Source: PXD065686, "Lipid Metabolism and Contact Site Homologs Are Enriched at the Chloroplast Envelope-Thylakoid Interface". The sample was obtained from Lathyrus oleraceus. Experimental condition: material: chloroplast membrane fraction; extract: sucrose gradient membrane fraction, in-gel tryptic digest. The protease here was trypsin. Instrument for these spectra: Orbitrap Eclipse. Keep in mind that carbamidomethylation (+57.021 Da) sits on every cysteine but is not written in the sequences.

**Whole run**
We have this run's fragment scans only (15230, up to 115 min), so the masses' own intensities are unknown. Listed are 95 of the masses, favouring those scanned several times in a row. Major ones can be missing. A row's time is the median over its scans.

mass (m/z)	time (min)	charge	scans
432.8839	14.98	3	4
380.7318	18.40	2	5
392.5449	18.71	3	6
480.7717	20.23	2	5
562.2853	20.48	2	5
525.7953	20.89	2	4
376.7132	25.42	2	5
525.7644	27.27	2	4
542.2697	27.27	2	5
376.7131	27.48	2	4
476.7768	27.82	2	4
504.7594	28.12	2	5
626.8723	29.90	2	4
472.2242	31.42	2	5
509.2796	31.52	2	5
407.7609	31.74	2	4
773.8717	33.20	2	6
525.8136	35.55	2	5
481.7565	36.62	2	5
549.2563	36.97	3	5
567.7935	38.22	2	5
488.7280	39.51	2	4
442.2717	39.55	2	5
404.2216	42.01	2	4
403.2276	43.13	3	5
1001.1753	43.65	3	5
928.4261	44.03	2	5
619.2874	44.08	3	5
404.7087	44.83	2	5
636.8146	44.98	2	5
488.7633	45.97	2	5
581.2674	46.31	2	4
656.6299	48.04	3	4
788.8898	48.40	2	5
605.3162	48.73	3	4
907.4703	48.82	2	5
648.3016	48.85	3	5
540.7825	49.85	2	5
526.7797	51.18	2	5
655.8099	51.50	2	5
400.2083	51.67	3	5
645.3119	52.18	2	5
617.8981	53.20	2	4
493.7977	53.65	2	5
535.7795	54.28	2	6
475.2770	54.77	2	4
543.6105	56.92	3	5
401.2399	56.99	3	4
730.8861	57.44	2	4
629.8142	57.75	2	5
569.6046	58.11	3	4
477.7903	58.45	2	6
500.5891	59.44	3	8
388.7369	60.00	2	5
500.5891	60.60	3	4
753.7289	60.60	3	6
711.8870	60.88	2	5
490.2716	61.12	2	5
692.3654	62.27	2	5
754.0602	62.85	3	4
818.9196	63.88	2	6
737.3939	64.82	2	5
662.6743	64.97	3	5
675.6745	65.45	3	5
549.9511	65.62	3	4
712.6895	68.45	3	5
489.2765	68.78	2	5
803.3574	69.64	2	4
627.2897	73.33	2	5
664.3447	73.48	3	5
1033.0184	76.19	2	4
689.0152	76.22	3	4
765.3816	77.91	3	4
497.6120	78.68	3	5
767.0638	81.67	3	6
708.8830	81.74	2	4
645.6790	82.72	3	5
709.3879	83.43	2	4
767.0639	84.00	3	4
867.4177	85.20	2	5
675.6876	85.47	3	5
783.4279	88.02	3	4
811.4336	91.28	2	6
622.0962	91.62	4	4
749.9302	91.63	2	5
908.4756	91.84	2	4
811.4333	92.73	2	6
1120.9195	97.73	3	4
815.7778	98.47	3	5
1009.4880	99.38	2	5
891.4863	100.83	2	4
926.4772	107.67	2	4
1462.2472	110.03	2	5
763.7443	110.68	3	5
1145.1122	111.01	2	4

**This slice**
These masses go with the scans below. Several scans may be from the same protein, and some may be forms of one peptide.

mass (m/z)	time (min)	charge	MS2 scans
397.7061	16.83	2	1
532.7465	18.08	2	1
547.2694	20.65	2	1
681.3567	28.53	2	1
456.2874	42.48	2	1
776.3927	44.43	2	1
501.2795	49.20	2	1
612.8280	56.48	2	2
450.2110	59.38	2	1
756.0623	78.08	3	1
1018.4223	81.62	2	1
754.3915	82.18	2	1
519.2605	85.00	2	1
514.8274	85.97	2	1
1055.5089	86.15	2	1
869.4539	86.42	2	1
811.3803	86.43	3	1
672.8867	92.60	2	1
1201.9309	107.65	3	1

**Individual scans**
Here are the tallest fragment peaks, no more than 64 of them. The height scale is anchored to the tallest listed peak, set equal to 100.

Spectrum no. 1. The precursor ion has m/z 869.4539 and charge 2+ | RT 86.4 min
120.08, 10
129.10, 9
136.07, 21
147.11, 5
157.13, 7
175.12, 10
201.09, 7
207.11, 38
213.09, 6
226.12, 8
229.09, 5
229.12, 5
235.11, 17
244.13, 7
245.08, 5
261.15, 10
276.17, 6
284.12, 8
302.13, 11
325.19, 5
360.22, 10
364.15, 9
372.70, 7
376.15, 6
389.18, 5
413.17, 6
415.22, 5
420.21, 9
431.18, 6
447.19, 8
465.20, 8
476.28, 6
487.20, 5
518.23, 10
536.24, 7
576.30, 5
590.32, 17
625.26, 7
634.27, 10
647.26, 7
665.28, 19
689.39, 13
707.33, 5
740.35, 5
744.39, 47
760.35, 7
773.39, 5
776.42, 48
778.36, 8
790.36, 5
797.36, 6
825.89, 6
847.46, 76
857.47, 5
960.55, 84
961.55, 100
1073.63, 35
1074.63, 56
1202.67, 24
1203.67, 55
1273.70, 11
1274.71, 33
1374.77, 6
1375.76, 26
Peak labels:
- 961.55: y9 M+1
- 960.55: y9
- 847.46: y8
- 776.42: y7
- 207.11: a2
- 1073.63: y10
- 1202.67: y11
- 136.07: imm. Y
- 665.28: b6
- 590.32: y5
- 235.11: b2
- 689.39: y6
- 302.13: internal ETA
- 1273.70: y12
- 175.12: y1
- 518.23: b5-H2O
- 364.15: b3
- 778.36: b7
- 465.20: b4
- 447.19: b4-H2O
- 284.12: internal ETA-H2O
- 536.24: b5
- 760.35: b7-H2O
- 647.26: b6-H2O
- 201.09: internal AE
- 1374.77: y13
- 276.17: y2
- 476.28: y4
- 431.18: internal ETAE
- 415.22: internal TAEI
Assignment: AYETAEIIASVNSITR 99%

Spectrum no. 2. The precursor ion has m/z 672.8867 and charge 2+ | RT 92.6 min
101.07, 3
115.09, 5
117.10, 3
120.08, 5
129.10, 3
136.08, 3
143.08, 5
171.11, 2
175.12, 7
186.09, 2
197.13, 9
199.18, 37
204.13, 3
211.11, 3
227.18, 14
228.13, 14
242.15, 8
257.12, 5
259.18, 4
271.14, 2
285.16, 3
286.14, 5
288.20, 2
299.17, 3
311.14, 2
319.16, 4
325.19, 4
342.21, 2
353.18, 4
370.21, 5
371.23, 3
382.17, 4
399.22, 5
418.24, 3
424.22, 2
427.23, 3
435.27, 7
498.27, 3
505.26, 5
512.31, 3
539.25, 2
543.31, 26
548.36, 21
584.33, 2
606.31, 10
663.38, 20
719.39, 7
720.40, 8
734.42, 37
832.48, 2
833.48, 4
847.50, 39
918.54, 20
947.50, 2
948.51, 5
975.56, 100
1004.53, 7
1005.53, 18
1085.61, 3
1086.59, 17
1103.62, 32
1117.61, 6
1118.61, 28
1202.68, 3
Peak labels:
- 975.56: y9
- 847.50: y7
- 734.42: y6
- 1103.62: y10
- 543.31: y10-H2O 2+
- 548.36: y4
- 918.54: y8
- 663.38: y5
- 1086.59: y10-NH3
- 228.13: internal VQ
- 242.15: b3
- 175.12: y1
- 435.27: y3
- 370.21: b4
- 257.12: internal QGA
- 143.08: b2
- 115.09: a2
- 120.08: imm. F
- 353.18: b4-NH3
- 299.17: internal AVQ
- 101.07: imm. Q
- 285.16: internal VQG
- 498.27: b6
- 427.23: b5
- 1202.68: y11
- 1085.61: y10-H2O
- 186.09: internal QG
- 288.20: y2
- 171.11: internal AV
- 342.21: a4
Assignment: AAVQGALADIFLR 99%

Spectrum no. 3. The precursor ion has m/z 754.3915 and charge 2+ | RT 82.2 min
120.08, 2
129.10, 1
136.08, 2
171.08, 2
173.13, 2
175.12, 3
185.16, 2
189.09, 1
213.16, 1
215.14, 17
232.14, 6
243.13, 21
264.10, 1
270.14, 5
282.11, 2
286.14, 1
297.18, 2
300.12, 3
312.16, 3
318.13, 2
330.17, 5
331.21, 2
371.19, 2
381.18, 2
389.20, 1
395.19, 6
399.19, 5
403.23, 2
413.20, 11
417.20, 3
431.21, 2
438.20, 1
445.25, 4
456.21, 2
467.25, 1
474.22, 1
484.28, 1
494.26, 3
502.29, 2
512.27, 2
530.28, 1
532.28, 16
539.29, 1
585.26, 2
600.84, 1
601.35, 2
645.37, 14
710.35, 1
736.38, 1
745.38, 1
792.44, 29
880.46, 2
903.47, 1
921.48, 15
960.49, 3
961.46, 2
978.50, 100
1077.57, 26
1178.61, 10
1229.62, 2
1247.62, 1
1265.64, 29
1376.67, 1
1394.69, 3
Peak labels:
- 978.50: y9
- 1265.64: y12
- 792.44: y7
- 1077.57: y10
- 243.13: b2
- 215.14: a2
- 532.28: y5
- 921.48: y8
- 645.37: y6
- 413.20: b4-H2O
- 1178.61: y11
- 232.14: y2
- 330.17: b3
- 445.25: y4
- 300.12: internal EST-H2O
- 312.16: b3-H2O
- 175.12: y1
- 960.49: y9-H2O
- 1394.69: y13
- 417.20: internal ESTV
- 502.29: a5
- 171.08: internal ST-H2O
- 331.21: y3
- 512.27: b5-H2O
- 961.46: y9-NH3
- 431.21: b4
- 120.08: imm. F
- 318.13: internal EST
- 530.28: b5
- 1376.67: y13-H2O
- 189.09: internal ST
- 539.29: y10 2+
- 286.14: internal VGE
- 903.47: y8-H2O
- 745.38: precursor-H2O 2+
Assignment: IESTVGEFLSNVGR 99%

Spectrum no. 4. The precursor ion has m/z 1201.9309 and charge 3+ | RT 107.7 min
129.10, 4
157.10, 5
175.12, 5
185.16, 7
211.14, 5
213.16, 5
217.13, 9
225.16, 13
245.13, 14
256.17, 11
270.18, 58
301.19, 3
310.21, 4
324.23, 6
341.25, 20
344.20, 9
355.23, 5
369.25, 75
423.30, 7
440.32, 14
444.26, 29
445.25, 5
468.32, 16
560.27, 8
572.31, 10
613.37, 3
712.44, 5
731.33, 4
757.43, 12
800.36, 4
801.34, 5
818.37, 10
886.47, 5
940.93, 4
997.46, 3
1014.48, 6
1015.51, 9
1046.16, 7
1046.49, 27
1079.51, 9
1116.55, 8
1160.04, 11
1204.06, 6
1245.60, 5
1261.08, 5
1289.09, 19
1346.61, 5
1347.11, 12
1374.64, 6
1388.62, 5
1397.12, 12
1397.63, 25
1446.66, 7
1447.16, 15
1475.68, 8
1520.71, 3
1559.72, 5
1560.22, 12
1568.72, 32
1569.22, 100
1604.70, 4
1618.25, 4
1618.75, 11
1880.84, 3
Peak labels:
- 1569.22: y28 2+ M+1
- 369.25: b4
- 270.18: b3
- 1568.72: y28 2+
- 444.26: y4
- 1397.63: y25 2+ M+1
- 341.25: a4
- 1289.09: y23 2+
- 468.32: b5
- 1447.16: y26 2+ M+1
- 440.32: a5
- 245.13: internal PF
- 757.43: y7
- 1397.12: y25 2+
- 1560.22: y28-NH3 2+
- 1347.11: y24 2+ M+1
- 1618.75: y29 2+ M+1
- 1160.04: y20 2+
- 572.31: y5
- 217.13: internal PF-CO
- 344.20: internal VPF
- 1015.51: y9
- 560.27: internal PFVTD
- 1116.55: y10
- 1475.68: y13
- 185.16: internal VL-CO
- 1446.66: y26 2+
- 1374.64: y12
- 886.47: y8
- 213.16: internal VL
- 175.12: y1
- 712.44: b7
- 157.10: b2
- 1245.60: y11
- 1346.61: y24 2+
- 1559.72: y28-H2O 2+
- 1388.62: y25-NH3 2+
- 1618.25: y29 2+
- 310.21: internal PVL
- 940.93: y16 2+
- 129.10: a2
- 1604.70: y14
- 1880.84: y16
Assignment: GVLVVPFVTDGNSPVLEFEETEETEEGKQPATR 99%

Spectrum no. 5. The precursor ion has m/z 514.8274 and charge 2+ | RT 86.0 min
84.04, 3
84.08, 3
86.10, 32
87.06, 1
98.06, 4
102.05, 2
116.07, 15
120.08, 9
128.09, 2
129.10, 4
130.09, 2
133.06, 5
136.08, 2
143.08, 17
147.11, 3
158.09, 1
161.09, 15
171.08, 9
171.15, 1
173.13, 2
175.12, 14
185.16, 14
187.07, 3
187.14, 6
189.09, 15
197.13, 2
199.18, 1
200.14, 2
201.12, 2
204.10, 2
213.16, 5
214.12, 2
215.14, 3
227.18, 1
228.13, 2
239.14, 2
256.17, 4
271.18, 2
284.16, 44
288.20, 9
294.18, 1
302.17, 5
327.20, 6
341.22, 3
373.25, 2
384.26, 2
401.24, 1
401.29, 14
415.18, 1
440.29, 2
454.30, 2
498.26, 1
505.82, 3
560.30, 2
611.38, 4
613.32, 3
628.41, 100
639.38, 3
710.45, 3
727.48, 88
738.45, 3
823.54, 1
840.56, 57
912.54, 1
Peak labels:
- 628.41: y5
- 727.48: y6
- 840.56: y7
- 284.16: b3-H2O
- 86.10: imm. L/I
- 161.09: a2
- 189.09: b2
- 185.16: internal LV-CO
- 401.29: y3
- 175.12: y1
- 288.20: y2
- 171.08: b2-H2O
- 187.14: internal TL-CO
- 327.20: internal LVN
- 302.17: b3
- 213.16: internal LV
- 611.38: y5-NH3
- 215.14: internal TL
- 505.82: precursor-H2O 2+
- 710.45: y6-NH3
- 341.22: internal NLL
- 271.18: y2-NH3
- 228.13: internal NL
- 440.29: internal LVNL
- 200.14: internal NL-CO
- 373.25: a4
- 384.26: y3-NH3
- 214.12: internal VN
- 454.30: internal NLLL
- 197.13: internal TL-H2O
- 158.09: y1-NH3
- 227.18: internal LL
- 401.24: b4
- 199.18: internal LL-CO
- 87.06: imm. N
- 823.54: y7-NH3
- 498.26: b5-NH3
Assignment: STLVNLLLR 99%

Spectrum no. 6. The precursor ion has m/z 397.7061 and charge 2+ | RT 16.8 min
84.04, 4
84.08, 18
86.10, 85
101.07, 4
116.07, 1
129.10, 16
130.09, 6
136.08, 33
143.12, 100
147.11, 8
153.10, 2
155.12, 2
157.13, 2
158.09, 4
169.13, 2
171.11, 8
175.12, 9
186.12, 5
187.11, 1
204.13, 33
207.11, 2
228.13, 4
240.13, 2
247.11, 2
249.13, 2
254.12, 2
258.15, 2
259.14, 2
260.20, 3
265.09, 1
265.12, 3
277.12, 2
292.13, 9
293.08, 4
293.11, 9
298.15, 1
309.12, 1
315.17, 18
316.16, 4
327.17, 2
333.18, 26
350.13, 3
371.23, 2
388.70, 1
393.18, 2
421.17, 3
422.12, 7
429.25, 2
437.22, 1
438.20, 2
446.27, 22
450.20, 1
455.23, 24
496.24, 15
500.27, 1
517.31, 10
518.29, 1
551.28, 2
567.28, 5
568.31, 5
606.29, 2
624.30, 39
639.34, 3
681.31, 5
Peak labels:
- 143.12: a2
- 86.10: imm. L/I
- 624.30: y6
- 204.13: y2
- 136.08: imm. Y
- 315.17: y3-H2O
- 84.08: imm. K-NH3
- 129.10: y1-H2O
- 496.24: y4
- 292.13: internal GAY
- 293.11: internal YE
- 147.11: y1
- 171.11: b2
- 130.09: y1-NH3
- 186.12: y2-H2O
- 567.28: y5
- 228.13: b3
- 84.04: imm. E-H2O
- 265.12: internal YE-CO
- 350.13: internal YEG
- 421.17: internal GAYE
- 153.10: b2-H2O
- 606.29: y6-H2O
- 187.11: y2-NH3
Assignment: GLGAYEGK 98%

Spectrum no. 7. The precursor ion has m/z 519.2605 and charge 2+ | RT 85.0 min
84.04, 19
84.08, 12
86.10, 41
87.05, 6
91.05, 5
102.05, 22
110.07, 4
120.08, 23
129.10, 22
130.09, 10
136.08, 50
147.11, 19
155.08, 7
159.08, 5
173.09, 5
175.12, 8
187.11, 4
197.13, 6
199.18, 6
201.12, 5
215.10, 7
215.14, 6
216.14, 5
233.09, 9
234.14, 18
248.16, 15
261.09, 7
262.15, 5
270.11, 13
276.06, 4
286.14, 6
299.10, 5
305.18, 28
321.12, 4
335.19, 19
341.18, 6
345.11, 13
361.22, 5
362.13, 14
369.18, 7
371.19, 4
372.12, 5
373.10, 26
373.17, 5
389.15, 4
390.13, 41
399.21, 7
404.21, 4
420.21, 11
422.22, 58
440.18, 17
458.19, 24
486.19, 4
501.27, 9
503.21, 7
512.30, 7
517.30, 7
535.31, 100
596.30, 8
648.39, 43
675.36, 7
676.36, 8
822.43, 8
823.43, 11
Peak labels: nothing assigned
Assignment: no reliable match

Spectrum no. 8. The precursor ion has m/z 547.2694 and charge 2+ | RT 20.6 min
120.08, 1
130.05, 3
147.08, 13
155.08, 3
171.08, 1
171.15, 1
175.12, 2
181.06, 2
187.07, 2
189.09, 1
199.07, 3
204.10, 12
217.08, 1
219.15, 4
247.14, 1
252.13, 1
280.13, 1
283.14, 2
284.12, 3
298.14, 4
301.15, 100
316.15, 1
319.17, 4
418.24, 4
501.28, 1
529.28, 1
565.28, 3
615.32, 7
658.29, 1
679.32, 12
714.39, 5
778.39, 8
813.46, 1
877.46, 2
Peak labels:
- 679.32: y6
- 778.39: y7
- 615.32: y6-CH4SO
- 714.39: y7-CH4SO
- 319.17: y3
- 298.14: b3-H2O
- 418.24: y4
- 565.28: y5
- 199.07: b2-H2O
- 175.12: y1
- 283.14: y5 2+
- 877.46: y8
- 813.46: y8-CH4SO
- 217.08: b2
- 189.09: a2
- 501.28: y5-CH4SO
- 658.29: b6-H2O
- 316.15: b3
Assignment: ESVVNM[+15.9949]VGSR 99%

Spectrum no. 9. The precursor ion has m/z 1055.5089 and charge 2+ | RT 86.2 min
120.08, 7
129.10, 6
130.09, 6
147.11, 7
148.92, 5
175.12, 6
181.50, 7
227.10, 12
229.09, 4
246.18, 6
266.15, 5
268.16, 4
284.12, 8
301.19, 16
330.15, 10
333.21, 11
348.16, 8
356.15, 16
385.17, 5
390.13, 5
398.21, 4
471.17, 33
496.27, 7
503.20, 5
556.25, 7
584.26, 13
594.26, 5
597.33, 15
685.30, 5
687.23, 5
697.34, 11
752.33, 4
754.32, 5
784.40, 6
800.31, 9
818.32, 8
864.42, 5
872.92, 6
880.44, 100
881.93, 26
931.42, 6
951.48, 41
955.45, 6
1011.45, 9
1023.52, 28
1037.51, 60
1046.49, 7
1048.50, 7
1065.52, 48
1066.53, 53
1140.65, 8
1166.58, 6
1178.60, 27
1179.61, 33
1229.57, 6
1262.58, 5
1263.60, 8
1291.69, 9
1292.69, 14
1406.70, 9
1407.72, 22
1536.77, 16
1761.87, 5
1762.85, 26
Peak labels: nothing assigned
Assignment: not identified

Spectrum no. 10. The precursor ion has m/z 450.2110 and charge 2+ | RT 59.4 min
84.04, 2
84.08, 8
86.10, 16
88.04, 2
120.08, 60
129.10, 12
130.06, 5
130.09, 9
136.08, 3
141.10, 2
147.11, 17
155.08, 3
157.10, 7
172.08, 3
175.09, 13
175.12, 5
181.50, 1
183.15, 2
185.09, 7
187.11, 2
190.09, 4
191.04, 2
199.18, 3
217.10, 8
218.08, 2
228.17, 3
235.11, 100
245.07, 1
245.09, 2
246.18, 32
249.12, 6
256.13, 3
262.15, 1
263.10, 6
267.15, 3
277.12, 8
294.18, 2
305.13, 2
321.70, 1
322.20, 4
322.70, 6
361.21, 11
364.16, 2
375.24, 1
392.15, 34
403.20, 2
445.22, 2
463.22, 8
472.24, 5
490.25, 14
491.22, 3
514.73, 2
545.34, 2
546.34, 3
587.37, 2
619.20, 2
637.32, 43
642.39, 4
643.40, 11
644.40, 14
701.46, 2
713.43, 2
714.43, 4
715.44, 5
Peak labels:
- 235.11: a2
- 120.08: imm. F
- 637.32: y5
- 392.15: internal FED
- 246.18: y2
- 147.11: y1
- 490.25: y4
- 129.10: y1-H2O
- 361.21: y3
- 130.09: y1-NH3
- 84.08: imm. K-NH3
- 277.12: internal FE
- 249.12: internal FE-CO
- 263.10: b2
- 472.24: y4-H2O
- 228.17: y2-H2O
- 491.22: internal FEDV
- 88.04: a1
- 84.04: imm. E-H2O
- 245.09: b2-H2O
- 245.07: internal ED
Assignment: DFFEDVK 99%

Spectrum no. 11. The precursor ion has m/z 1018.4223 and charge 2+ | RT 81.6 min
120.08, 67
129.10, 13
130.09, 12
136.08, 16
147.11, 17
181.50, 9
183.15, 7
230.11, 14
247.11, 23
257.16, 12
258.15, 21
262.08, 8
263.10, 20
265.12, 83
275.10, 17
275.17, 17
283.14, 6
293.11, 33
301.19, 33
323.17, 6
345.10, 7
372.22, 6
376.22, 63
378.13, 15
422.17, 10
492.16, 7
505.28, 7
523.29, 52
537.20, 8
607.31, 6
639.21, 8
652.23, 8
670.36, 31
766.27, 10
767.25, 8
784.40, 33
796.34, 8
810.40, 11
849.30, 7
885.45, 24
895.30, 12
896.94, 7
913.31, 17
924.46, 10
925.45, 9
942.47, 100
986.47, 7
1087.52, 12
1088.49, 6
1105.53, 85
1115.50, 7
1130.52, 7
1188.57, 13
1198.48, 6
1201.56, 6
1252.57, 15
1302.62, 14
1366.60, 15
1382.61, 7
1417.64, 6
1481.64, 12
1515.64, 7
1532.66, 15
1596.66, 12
Peak labels:
- 942.47: y8
- 1105.53: y9
- 265.12: a2
- 120.08: imm. F
- 376.22: y3
- 523.29: y4
- 293.11: b2
- 784.40: y6
- 670.36: y5
- 885.45: y7
- 258.15: y2-NH3
- 263.10: internal FD
- 147.11: y1
- 275.10: b2-H2O
- 913.31: b7-H2O
- 275.17: y2
- 136.08: imm. Y
- 1532.66: y13-CH4SO
- 1252.57: y10
- 1366.60: y11
- 378.13: internal FDD
- 1302.62: y11-CH4SO
- 230.11: internal TQ
- 129.10: y1-H2O
- 1188.57: y10-CH4SO
- 1481.64: y12
- 130.09: y1-NH3
- 1087.52: y9-H2O
- 1596.66: y13
- 257.16: y2-H2O
- 766.27: b6-H2O
- 422.17: b3-H2O
- 924.46: y8-H2O
- 925.45: y8-NH3
- 767.25: b6-NH3
- 652.23: b5-H2O
- 537.20: b4-H2O
- 262.08: internal NM[+15.9949]
- 505.28: y4-H2O
- 345.10: internal DDN
- 1417.64: y12-CH4SO
Assignment: EYFDDNM[+15.9949]YGTNFFTQK 99%

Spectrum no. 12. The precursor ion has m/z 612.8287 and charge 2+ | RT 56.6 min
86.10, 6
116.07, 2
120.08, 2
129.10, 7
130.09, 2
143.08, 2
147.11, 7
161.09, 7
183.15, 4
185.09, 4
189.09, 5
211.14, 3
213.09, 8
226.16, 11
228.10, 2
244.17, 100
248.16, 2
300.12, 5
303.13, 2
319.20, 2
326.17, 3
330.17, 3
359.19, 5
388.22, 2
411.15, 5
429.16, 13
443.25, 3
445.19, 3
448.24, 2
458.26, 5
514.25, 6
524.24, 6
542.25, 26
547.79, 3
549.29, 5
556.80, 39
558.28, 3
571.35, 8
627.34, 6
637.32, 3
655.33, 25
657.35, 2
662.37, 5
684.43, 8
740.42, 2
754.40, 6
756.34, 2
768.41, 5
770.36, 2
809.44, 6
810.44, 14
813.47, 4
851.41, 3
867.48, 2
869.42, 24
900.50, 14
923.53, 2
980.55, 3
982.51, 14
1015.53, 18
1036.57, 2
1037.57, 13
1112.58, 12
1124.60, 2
Peak labels:
- 161.09: a2
- 129.10: y1-H2O
- 147.11: y1
- 809.44: y7
- 86.10: imm. L/I
- 662.37: y6
- 549.29: y5
- 189.09: b2
- 228.10: b3-H2O
- 319.20: y3
- 130.09: y1-NH3
- 303.13: b4
- 248.16: y2
- 1036.57: y10
- 120.08: imm. F
- 448.24: y4
Assignment: TSGGLFLTEATK 90%
Likely also present: IPDSEIIVDPK/2 at m/z 613.34, with b2 211.14, y2 244.17, b3 326.17, y3 359.19, y4 458.26, b5 542.25, y5 571.35, b6 655.33, y6 684.43, b7 768.41, y7 813.47, b8 867.48, y8 900.50, b9 982.51, y9 1015.53, y10 1112.58

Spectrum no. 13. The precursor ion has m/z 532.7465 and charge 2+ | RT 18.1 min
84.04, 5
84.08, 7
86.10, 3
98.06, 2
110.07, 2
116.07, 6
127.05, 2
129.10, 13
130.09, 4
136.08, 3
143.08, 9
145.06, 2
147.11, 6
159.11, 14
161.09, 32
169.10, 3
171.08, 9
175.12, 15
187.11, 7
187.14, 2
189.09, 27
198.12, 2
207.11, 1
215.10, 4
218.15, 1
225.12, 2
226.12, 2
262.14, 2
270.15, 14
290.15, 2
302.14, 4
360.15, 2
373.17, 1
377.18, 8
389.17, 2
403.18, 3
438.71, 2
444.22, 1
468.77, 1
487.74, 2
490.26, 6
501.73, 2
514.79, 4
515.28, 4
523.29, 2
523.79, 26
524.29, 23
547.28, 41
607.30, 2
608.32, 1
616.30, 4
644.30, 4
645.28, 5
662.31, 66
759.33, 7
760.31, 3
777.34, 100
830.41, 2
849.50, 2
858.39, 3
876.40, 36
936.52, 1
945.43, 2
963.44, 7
Peak labels:
- 777.34: y7
- 662.31: y6
- 547.28: y5
- 876.40: y8
- 161.09: a2
- 189.09: b2
- 175.12: y1
- 159.11: internal SV-CO
- 270.15: b3-H2O
- 171.08: b2-H2O
- 377.18: y3
- 759.33: y7-H2O
- 963.44: y9
- 187.11: internal SV
- 490.26: y4
- 645.28: y6-NH3
- 215.10: internal VD
- 644.30: y6-H2O
- 302.14: internal SVD
- 86.10: imm. L/I
- 858.39: y8-H2O
- 403.18: b4
- 760.31: y7-NH3
- 169.10: internal SV-H2O
- 360.15: y3-NH3
- 945.43: y9-H2O
- 389.17: y7 2+
- 290.15: y2
- 438.71: y8 2+
- 373.17: internal N[+0.9840]GLS
Assignment: TSVDN[+0.9840]GLSDR 99%

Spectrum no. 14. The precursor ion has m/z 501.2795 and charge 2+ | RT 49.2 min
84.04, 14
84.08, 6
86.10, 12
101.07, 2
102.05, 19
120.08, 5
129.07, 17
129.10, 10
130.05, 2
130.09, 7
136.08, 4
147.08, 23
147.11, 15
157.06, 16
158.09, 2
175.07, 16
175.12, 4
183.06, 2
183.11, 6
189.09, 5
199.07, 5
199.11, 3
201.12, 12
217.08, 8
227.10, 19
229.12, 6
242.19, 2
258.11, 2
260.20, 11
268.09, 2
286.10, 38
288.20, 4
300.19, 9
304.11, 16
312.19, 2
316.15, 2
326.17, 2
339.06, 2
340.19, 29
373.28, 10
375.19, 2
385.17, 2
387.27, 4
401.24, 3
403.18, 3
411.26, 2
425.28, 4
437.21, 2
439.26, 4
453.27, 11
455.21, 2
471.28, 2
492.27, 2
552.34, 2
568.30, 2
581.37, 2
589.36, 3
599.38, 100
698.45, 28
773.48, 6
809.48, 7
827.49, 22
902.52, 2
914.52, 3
Peak labels:
- 599.38: y5
- 286.10: b3-H2O
- 340.19: internal PEI
- 698.45: y6
- 147.08: a2
- 827.49: y7
- 102.05: imm. E
- 227.10: internal PE
- 304.11: b3
- 157.06: b2-H2O
- 175.07: b2
- 147.11: y1
- 84.04: imm. E-H2O
- 201.12: internal EV-CO
- 86.10: imm. L/I
- 260.20: y2
- 453.27: internal PEIL
- 373.28: y3
- 129.10: y1-H2O
- 300.19: y5 2+
- 217.08: internal SE
- 130.09: y1-NH3
- 809.48: y7-H2O
- 229.12: internal EV
- 84.08: imm. K-NH3
- 199.07: internal SE-H2O
- 189.09: internal SE-CO
- 439.26: internal VPEI
- 199.11: internal PE-CO
- 914.52: y8
- 403.18: b4
- 326.17: internal EVP
- 385.17: b4-H2O
- 375.19: a4
- 242.19: y2-H2O
- 455.21: internal EVPE
- 492.27: precursor-H2O 2+
- 316.15: internal SEV
- 581.37: y5-H2O
Assignment: SSEVPEILK 99%

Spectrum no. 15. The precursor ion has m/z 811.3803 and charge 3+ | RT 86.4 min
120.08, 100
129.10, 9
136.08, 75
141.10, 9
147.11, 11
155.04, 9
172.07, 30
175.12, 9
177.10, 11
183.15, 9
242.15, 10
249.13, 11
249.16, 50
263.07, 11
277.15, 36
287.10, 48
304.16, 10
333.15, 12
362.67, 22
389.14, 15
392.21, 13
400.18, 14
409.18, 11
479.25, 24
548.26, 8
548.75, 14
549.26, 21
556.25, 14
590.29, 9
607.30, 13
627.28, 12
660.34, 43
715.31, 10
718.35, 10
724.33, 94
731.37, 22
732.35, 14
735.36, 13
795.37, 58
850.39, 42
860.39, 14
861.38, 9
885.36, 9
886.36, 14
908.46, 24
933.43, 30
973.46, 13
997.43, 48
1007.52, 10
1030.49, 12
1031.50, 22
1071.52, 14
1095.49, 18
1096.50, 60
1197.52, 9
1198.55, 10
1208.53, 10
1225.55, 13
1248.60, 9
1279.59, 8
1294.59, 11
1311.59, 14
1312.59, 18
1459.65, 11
Peak labels:
- 120.08: imm. F
- 997.43: y9
- 287.10: b3
- 850.39: y8
- 172.07: b2
- 933.43: y9-CH4SO
- 479.25: y5
- 1312.59: y12 M+1
- 400.18: b4
- 1311.59: y12
- 860.39: b8
- 735.36: y7
- 392.21: y4
- 607.30: y6
- 147.11: y1
- 715.31: b7-NH3
- 129.10: y1-H2O
- 155.04: b2-NH3
Assignment: NGDIQGFQLFSNIM[+15.9949]DQQSSGTK selected as M+1 99%

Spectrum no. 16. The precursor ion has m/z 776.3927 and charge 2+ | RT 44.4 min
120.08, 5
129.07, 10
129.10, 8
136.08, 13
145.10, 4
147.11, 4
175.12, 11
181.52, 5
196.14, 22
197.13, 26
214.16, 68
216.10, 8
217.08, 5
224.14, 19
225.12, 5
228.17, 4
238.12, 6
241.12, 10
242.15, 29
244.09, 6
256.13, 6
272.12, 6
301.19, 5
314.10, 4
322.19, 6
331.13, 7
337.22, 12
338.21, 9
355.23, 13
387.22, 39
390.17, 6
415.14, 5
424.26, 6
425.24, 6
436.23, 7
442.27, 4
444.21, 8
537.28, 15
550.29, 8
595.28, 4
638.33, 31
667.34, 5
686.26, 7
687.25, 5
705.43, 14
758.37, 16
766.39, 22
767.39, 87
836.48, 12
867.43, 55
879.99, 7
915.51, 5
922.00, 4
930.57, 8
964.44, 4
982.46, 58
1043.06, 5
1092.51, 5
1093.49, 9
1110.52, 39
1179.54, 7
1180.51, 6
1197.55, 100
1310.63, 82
Peak labels:
- 1197.55: y10
- 767.39: precursor-H2O 2+
- 1310.63: y11
- 214.16: a2
- 982.46: y8
- 867.43: y7
- 1110.52: y9
- 638.33: y5
- 242.15: b2
- 766.39: y6
- 224.14: b2-H2O
- 537.28: y4
- 355.23: b3
- 337.22: b3-H2O
- 175.12: y1
- 1093.49: y9-NH3
- 338.21: b3-NH3
- 216.10: internal SQ
- 436.23: y3
- 1179.54: y10-H2O
- 331.13: internal SQD
- 425.24: b4-NH3
- 322.19: y2
- 244.09: internal QD
- 424.26: b4-H2O
- 667.34: b6-H2O
- 225.12: b2-NH3
- 1092.51: y9-H2O
- 217.08: internal DT
- 120.08: imm. F
- 964.44: y8-H2O
- 442.27: b4
Assignment: QILSQDTQTTNFR 99%

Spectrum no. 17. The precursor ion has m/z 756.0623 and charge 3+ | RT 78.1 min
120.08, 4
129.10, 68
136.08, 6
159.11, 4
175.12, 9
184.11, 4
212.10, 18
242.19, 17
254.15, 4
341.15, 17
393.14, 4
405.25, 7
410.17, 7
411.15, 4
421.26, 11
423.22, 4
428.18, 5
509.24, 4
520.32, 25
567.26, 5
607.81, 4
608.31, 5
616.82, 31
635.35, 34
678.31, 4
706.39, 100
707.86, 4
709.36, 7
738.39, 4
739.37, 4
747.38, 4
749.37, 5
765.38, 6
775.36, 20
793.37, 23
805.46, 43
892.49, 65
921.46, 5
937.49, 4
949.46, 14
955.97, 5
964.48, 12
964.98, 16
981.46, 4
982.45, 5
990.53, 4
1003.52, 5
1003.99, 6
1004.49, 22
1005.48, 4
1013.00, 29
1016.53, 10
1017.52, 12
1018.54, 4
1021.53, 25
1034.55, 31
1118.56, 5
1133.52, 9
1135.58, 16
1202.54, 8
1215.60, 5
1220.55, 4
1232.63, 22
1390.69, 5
Peak labels:
- 706.39: y6
- 892.49: y8
- 805.46: y7
- 635.35: y5
- 1034.55: b10
- 616.82: y11 2+
- 1013.00: y19 2+
- 1021.53: y9
- 520.32: y4
- 1232.63: y11
- 212.10: internal PN
- 242.19: b2
- 341.15: internal PNE
- 1135.58: y10
- 964.98: y18 2+ M+1
- 1017.52: b10-NH3
- 964.48: y18 2+
- 421.26: y3
- 175.12: y1
- 405.25: internal PPPI
- 1003.99: y19-H2O 2+
- 1118.56: y10-NH3
- 608.31: y11-NH3 2+
- 1003.52: y9-H2O
- 1390.69: y13
- 428.18: internal PNES
- 1215.60: y11-NH3
- 120.08: imm. F
- 184.11: internal PN-CO
- 607.81: y11-H2O 2+
Assignment: IKPPPIDDGTPNESVADVFVR 99%

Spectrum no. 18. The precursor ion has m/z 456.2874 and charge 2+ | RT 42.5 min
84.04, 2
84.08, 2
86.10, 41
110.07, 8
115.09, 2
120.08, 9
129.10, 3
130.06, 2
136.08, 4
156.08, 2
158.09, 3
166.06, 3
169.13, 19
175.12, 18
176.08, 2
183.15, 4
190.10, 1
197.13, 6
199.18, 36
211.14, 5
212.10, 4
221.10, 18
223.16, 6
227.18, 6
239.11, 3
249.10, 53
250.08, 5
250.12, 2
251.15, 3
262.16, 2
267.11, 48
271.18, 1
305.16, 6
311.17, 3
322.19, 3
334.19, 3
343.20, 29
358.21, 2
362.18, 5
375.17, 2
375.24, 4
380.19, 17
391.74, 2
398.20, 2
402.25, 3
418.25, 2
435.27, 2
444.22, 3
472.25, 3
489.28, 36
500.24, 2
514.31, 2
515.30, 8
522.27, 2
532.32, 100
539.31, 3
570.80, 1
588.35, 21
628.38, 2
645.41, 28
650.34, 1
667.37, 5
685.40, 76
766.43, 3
Peak labels:
- 685.40: y6
- 86.10: imm. L/I
- 199.18: a2
- 489.28: y4
- 343.20: y6 2+
- 588.35: y5
- 175.12: y1
- 227.18: b2
- 375.24: y3
- 472.25: y4-NH3
- 158.09: y1-NH3
- 311.17: internal PVN
- 358.21: y3-NH3
- 398.20: internal PVNS
- 271.18: y2-NH3
Assignment: IIPVNSLR 99%

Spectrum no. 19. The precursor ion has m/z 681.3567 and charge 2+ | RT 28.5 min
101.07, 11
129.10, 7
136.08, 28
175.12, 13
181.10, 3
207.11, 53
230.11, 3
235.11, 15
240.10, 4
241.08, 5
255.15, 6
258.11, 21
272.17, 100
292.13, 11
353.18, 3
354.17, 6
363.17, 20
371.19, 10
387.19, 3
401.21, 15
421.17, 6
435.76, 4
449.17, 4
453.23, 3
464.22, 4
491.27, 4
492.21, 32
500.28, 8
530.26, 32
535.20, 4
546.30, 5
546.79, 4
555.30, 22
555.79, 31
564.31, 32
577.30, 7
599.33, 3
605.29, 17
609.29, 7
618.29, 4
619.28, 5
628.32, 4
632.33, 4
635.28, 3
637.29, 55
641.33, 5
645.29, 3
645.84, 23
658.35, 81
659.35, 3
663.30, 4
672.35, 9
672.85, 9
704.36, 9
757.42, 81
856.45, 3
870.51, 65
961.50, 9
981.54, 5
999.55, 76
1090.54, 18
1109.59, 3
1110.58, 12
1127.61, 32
Peak labels:
- 272.17: y2
- 757.42: y6
- 658.35: y5
- 999.55: y8
- 870.51: y7
- 207.11: a2
- 530.26: y4
- 1127.61: y9
- 564.31: y9 2+
- 492.21: b4
- 555.79: y9-NH3 2+
- 136.08: imm. Y
- 645.84: y10 2+
- 555.30: y9-H2O 2+
- 258.11: internal QE
- 363.17: b3
- 1090.54: b9
- 605.29: b5
- 235.11: b2
- 401.21: y3
- 175.12: y1
- 1110.58: y9-NH3
- 101.07: imm. Q
- 292.13: internal YQ
- 371.19: internal QEL
- 704.36: b6
- 672.85: precursor-NH3 2+
- 961.50: b8
- 672.35: precursor-H2O 2+
- 500.28: y8 2+
- 577.30: a5
- 421.17: internal YQE
- 255.15: y2-NH3
- 641.33: y5-NH3
- 981.54: y8-H2O
- 240.10: internal QE-H2O
- 435.76: y7 2+
- 464.22: a4
- 491.27: y8-H2O 2+
- 230.11: internal QE-CO
- 353.18: internal QEL-H2O
- 1109.59: y9-H2O
- 387.19: internal KEE
Assignment: AYQELVKEEPR 99%

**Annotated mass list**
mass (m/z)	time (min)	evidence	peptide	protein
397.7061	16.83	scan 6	GLGAYEGK	Phosphoglycerate mutase family protein (A0A9D4X9C5)
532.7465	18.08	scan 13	TSVDN[+0.9840]GLSDR	Phosphoglycerate mutase family protein (A0A9D4X9C5)
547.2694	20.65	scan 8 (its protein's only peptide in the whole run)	ESVVNM[+15.9949]VGSR	Glutathione S-conjugate-exporting ATPase Abc4 (A0A9D4ZXD7) (rests on one peptide)
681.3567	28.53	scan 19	AYQELVKEEPR	Chloroplast lumen common family protein (A0A9D5B0S9)
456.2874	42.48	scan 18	IIPVNSLR	Protein LOW PSII ACCUMULATION 1, chloroplastic (A0A9D4W6R8)
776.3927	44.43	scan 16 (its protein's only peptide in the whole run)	QILSQDTQTTNFR	Peptidase S54 rhomboid domain-containing protein (A0A9D5GVL2) (rests on one peptide)
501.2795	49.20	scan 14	SSEVPEILK	Protein LOW PSII ACCUMULATION 1, chloroplastic (A0A9D4W6R8)
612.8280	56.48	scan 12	TSGGLFLTEATK	20 kDa chaperonin, chloroplastic (A0A9D5GY82)
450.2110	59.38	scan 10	DFFEDVK	Protein hhl1 (A0A9D4WT78)
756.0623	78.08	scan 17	IKPPPIDDGTPNESVADVFVR	Phosphoglycerate mutase family protein (A0A9D4X9C5)
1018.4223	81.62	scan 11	EYFDDNM[+15.9949]YGTNFFTQK	Chloroplast lumen common family protein (A0A9D5B0S9)
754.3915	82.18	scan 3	IESTVGEFLSNVGR	Uncharacterized protein (A0A9D4VX45)
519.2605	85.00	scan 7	unknown	-
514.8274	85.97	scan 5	STLVNLLLR	ABC transporter B member 26 (A0A9D4YHW5)
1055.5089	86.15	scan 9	unknown	-
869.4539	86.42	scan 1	AYETAEIIASVNSITR	Phosphoglycerate mutase family protein (A0A9D4X9C5)
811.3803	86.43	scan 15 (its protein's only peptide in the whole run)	NGDIQGFQLFSNIM[+15.9949]DQQSSGTK selected as M+1	Uncharacterized protein (A0A9D5BD83) (rests on one peptide)
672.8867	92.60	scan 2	AAVQGALADIFLR	CAAX prenyl protease 2/Lysostaphin resistance protein A-like domain-containing protein (A0A9D4YH80)
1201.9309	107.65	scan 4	GVLVVPFVTDGNSPVLEFEETEETEEGKQPATR	Protein LOW PSII ACCUMULATION 1, chloroplastic (A0A9D4W6R8)

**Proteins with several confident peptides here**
- Scans 1, 6, 13 and 17: 4 peptides of Phosphoglycerate mutase family protein (KIW84_041825, A0A9D4X9C5). These scans cover residues 113-122, 154-169, 183-190 and 208-228 of its 308 residues.
- Scans 4, 14 and 18: 3 peptides of Protein LOW PSII ACCUMULATION 1, chloroplastic (KIW84_061779, A0A9D4W6R8). These scans cover residues 116-124, 172-179 and 212-244 of its 323 residues.
- Scans 11 and 19: 2 peptides of Chloroplast lumen common family protein (KIW84_031785, A0A9D5B0S9). These scans cover residues 282-292 and 332-347 of its 357 residues.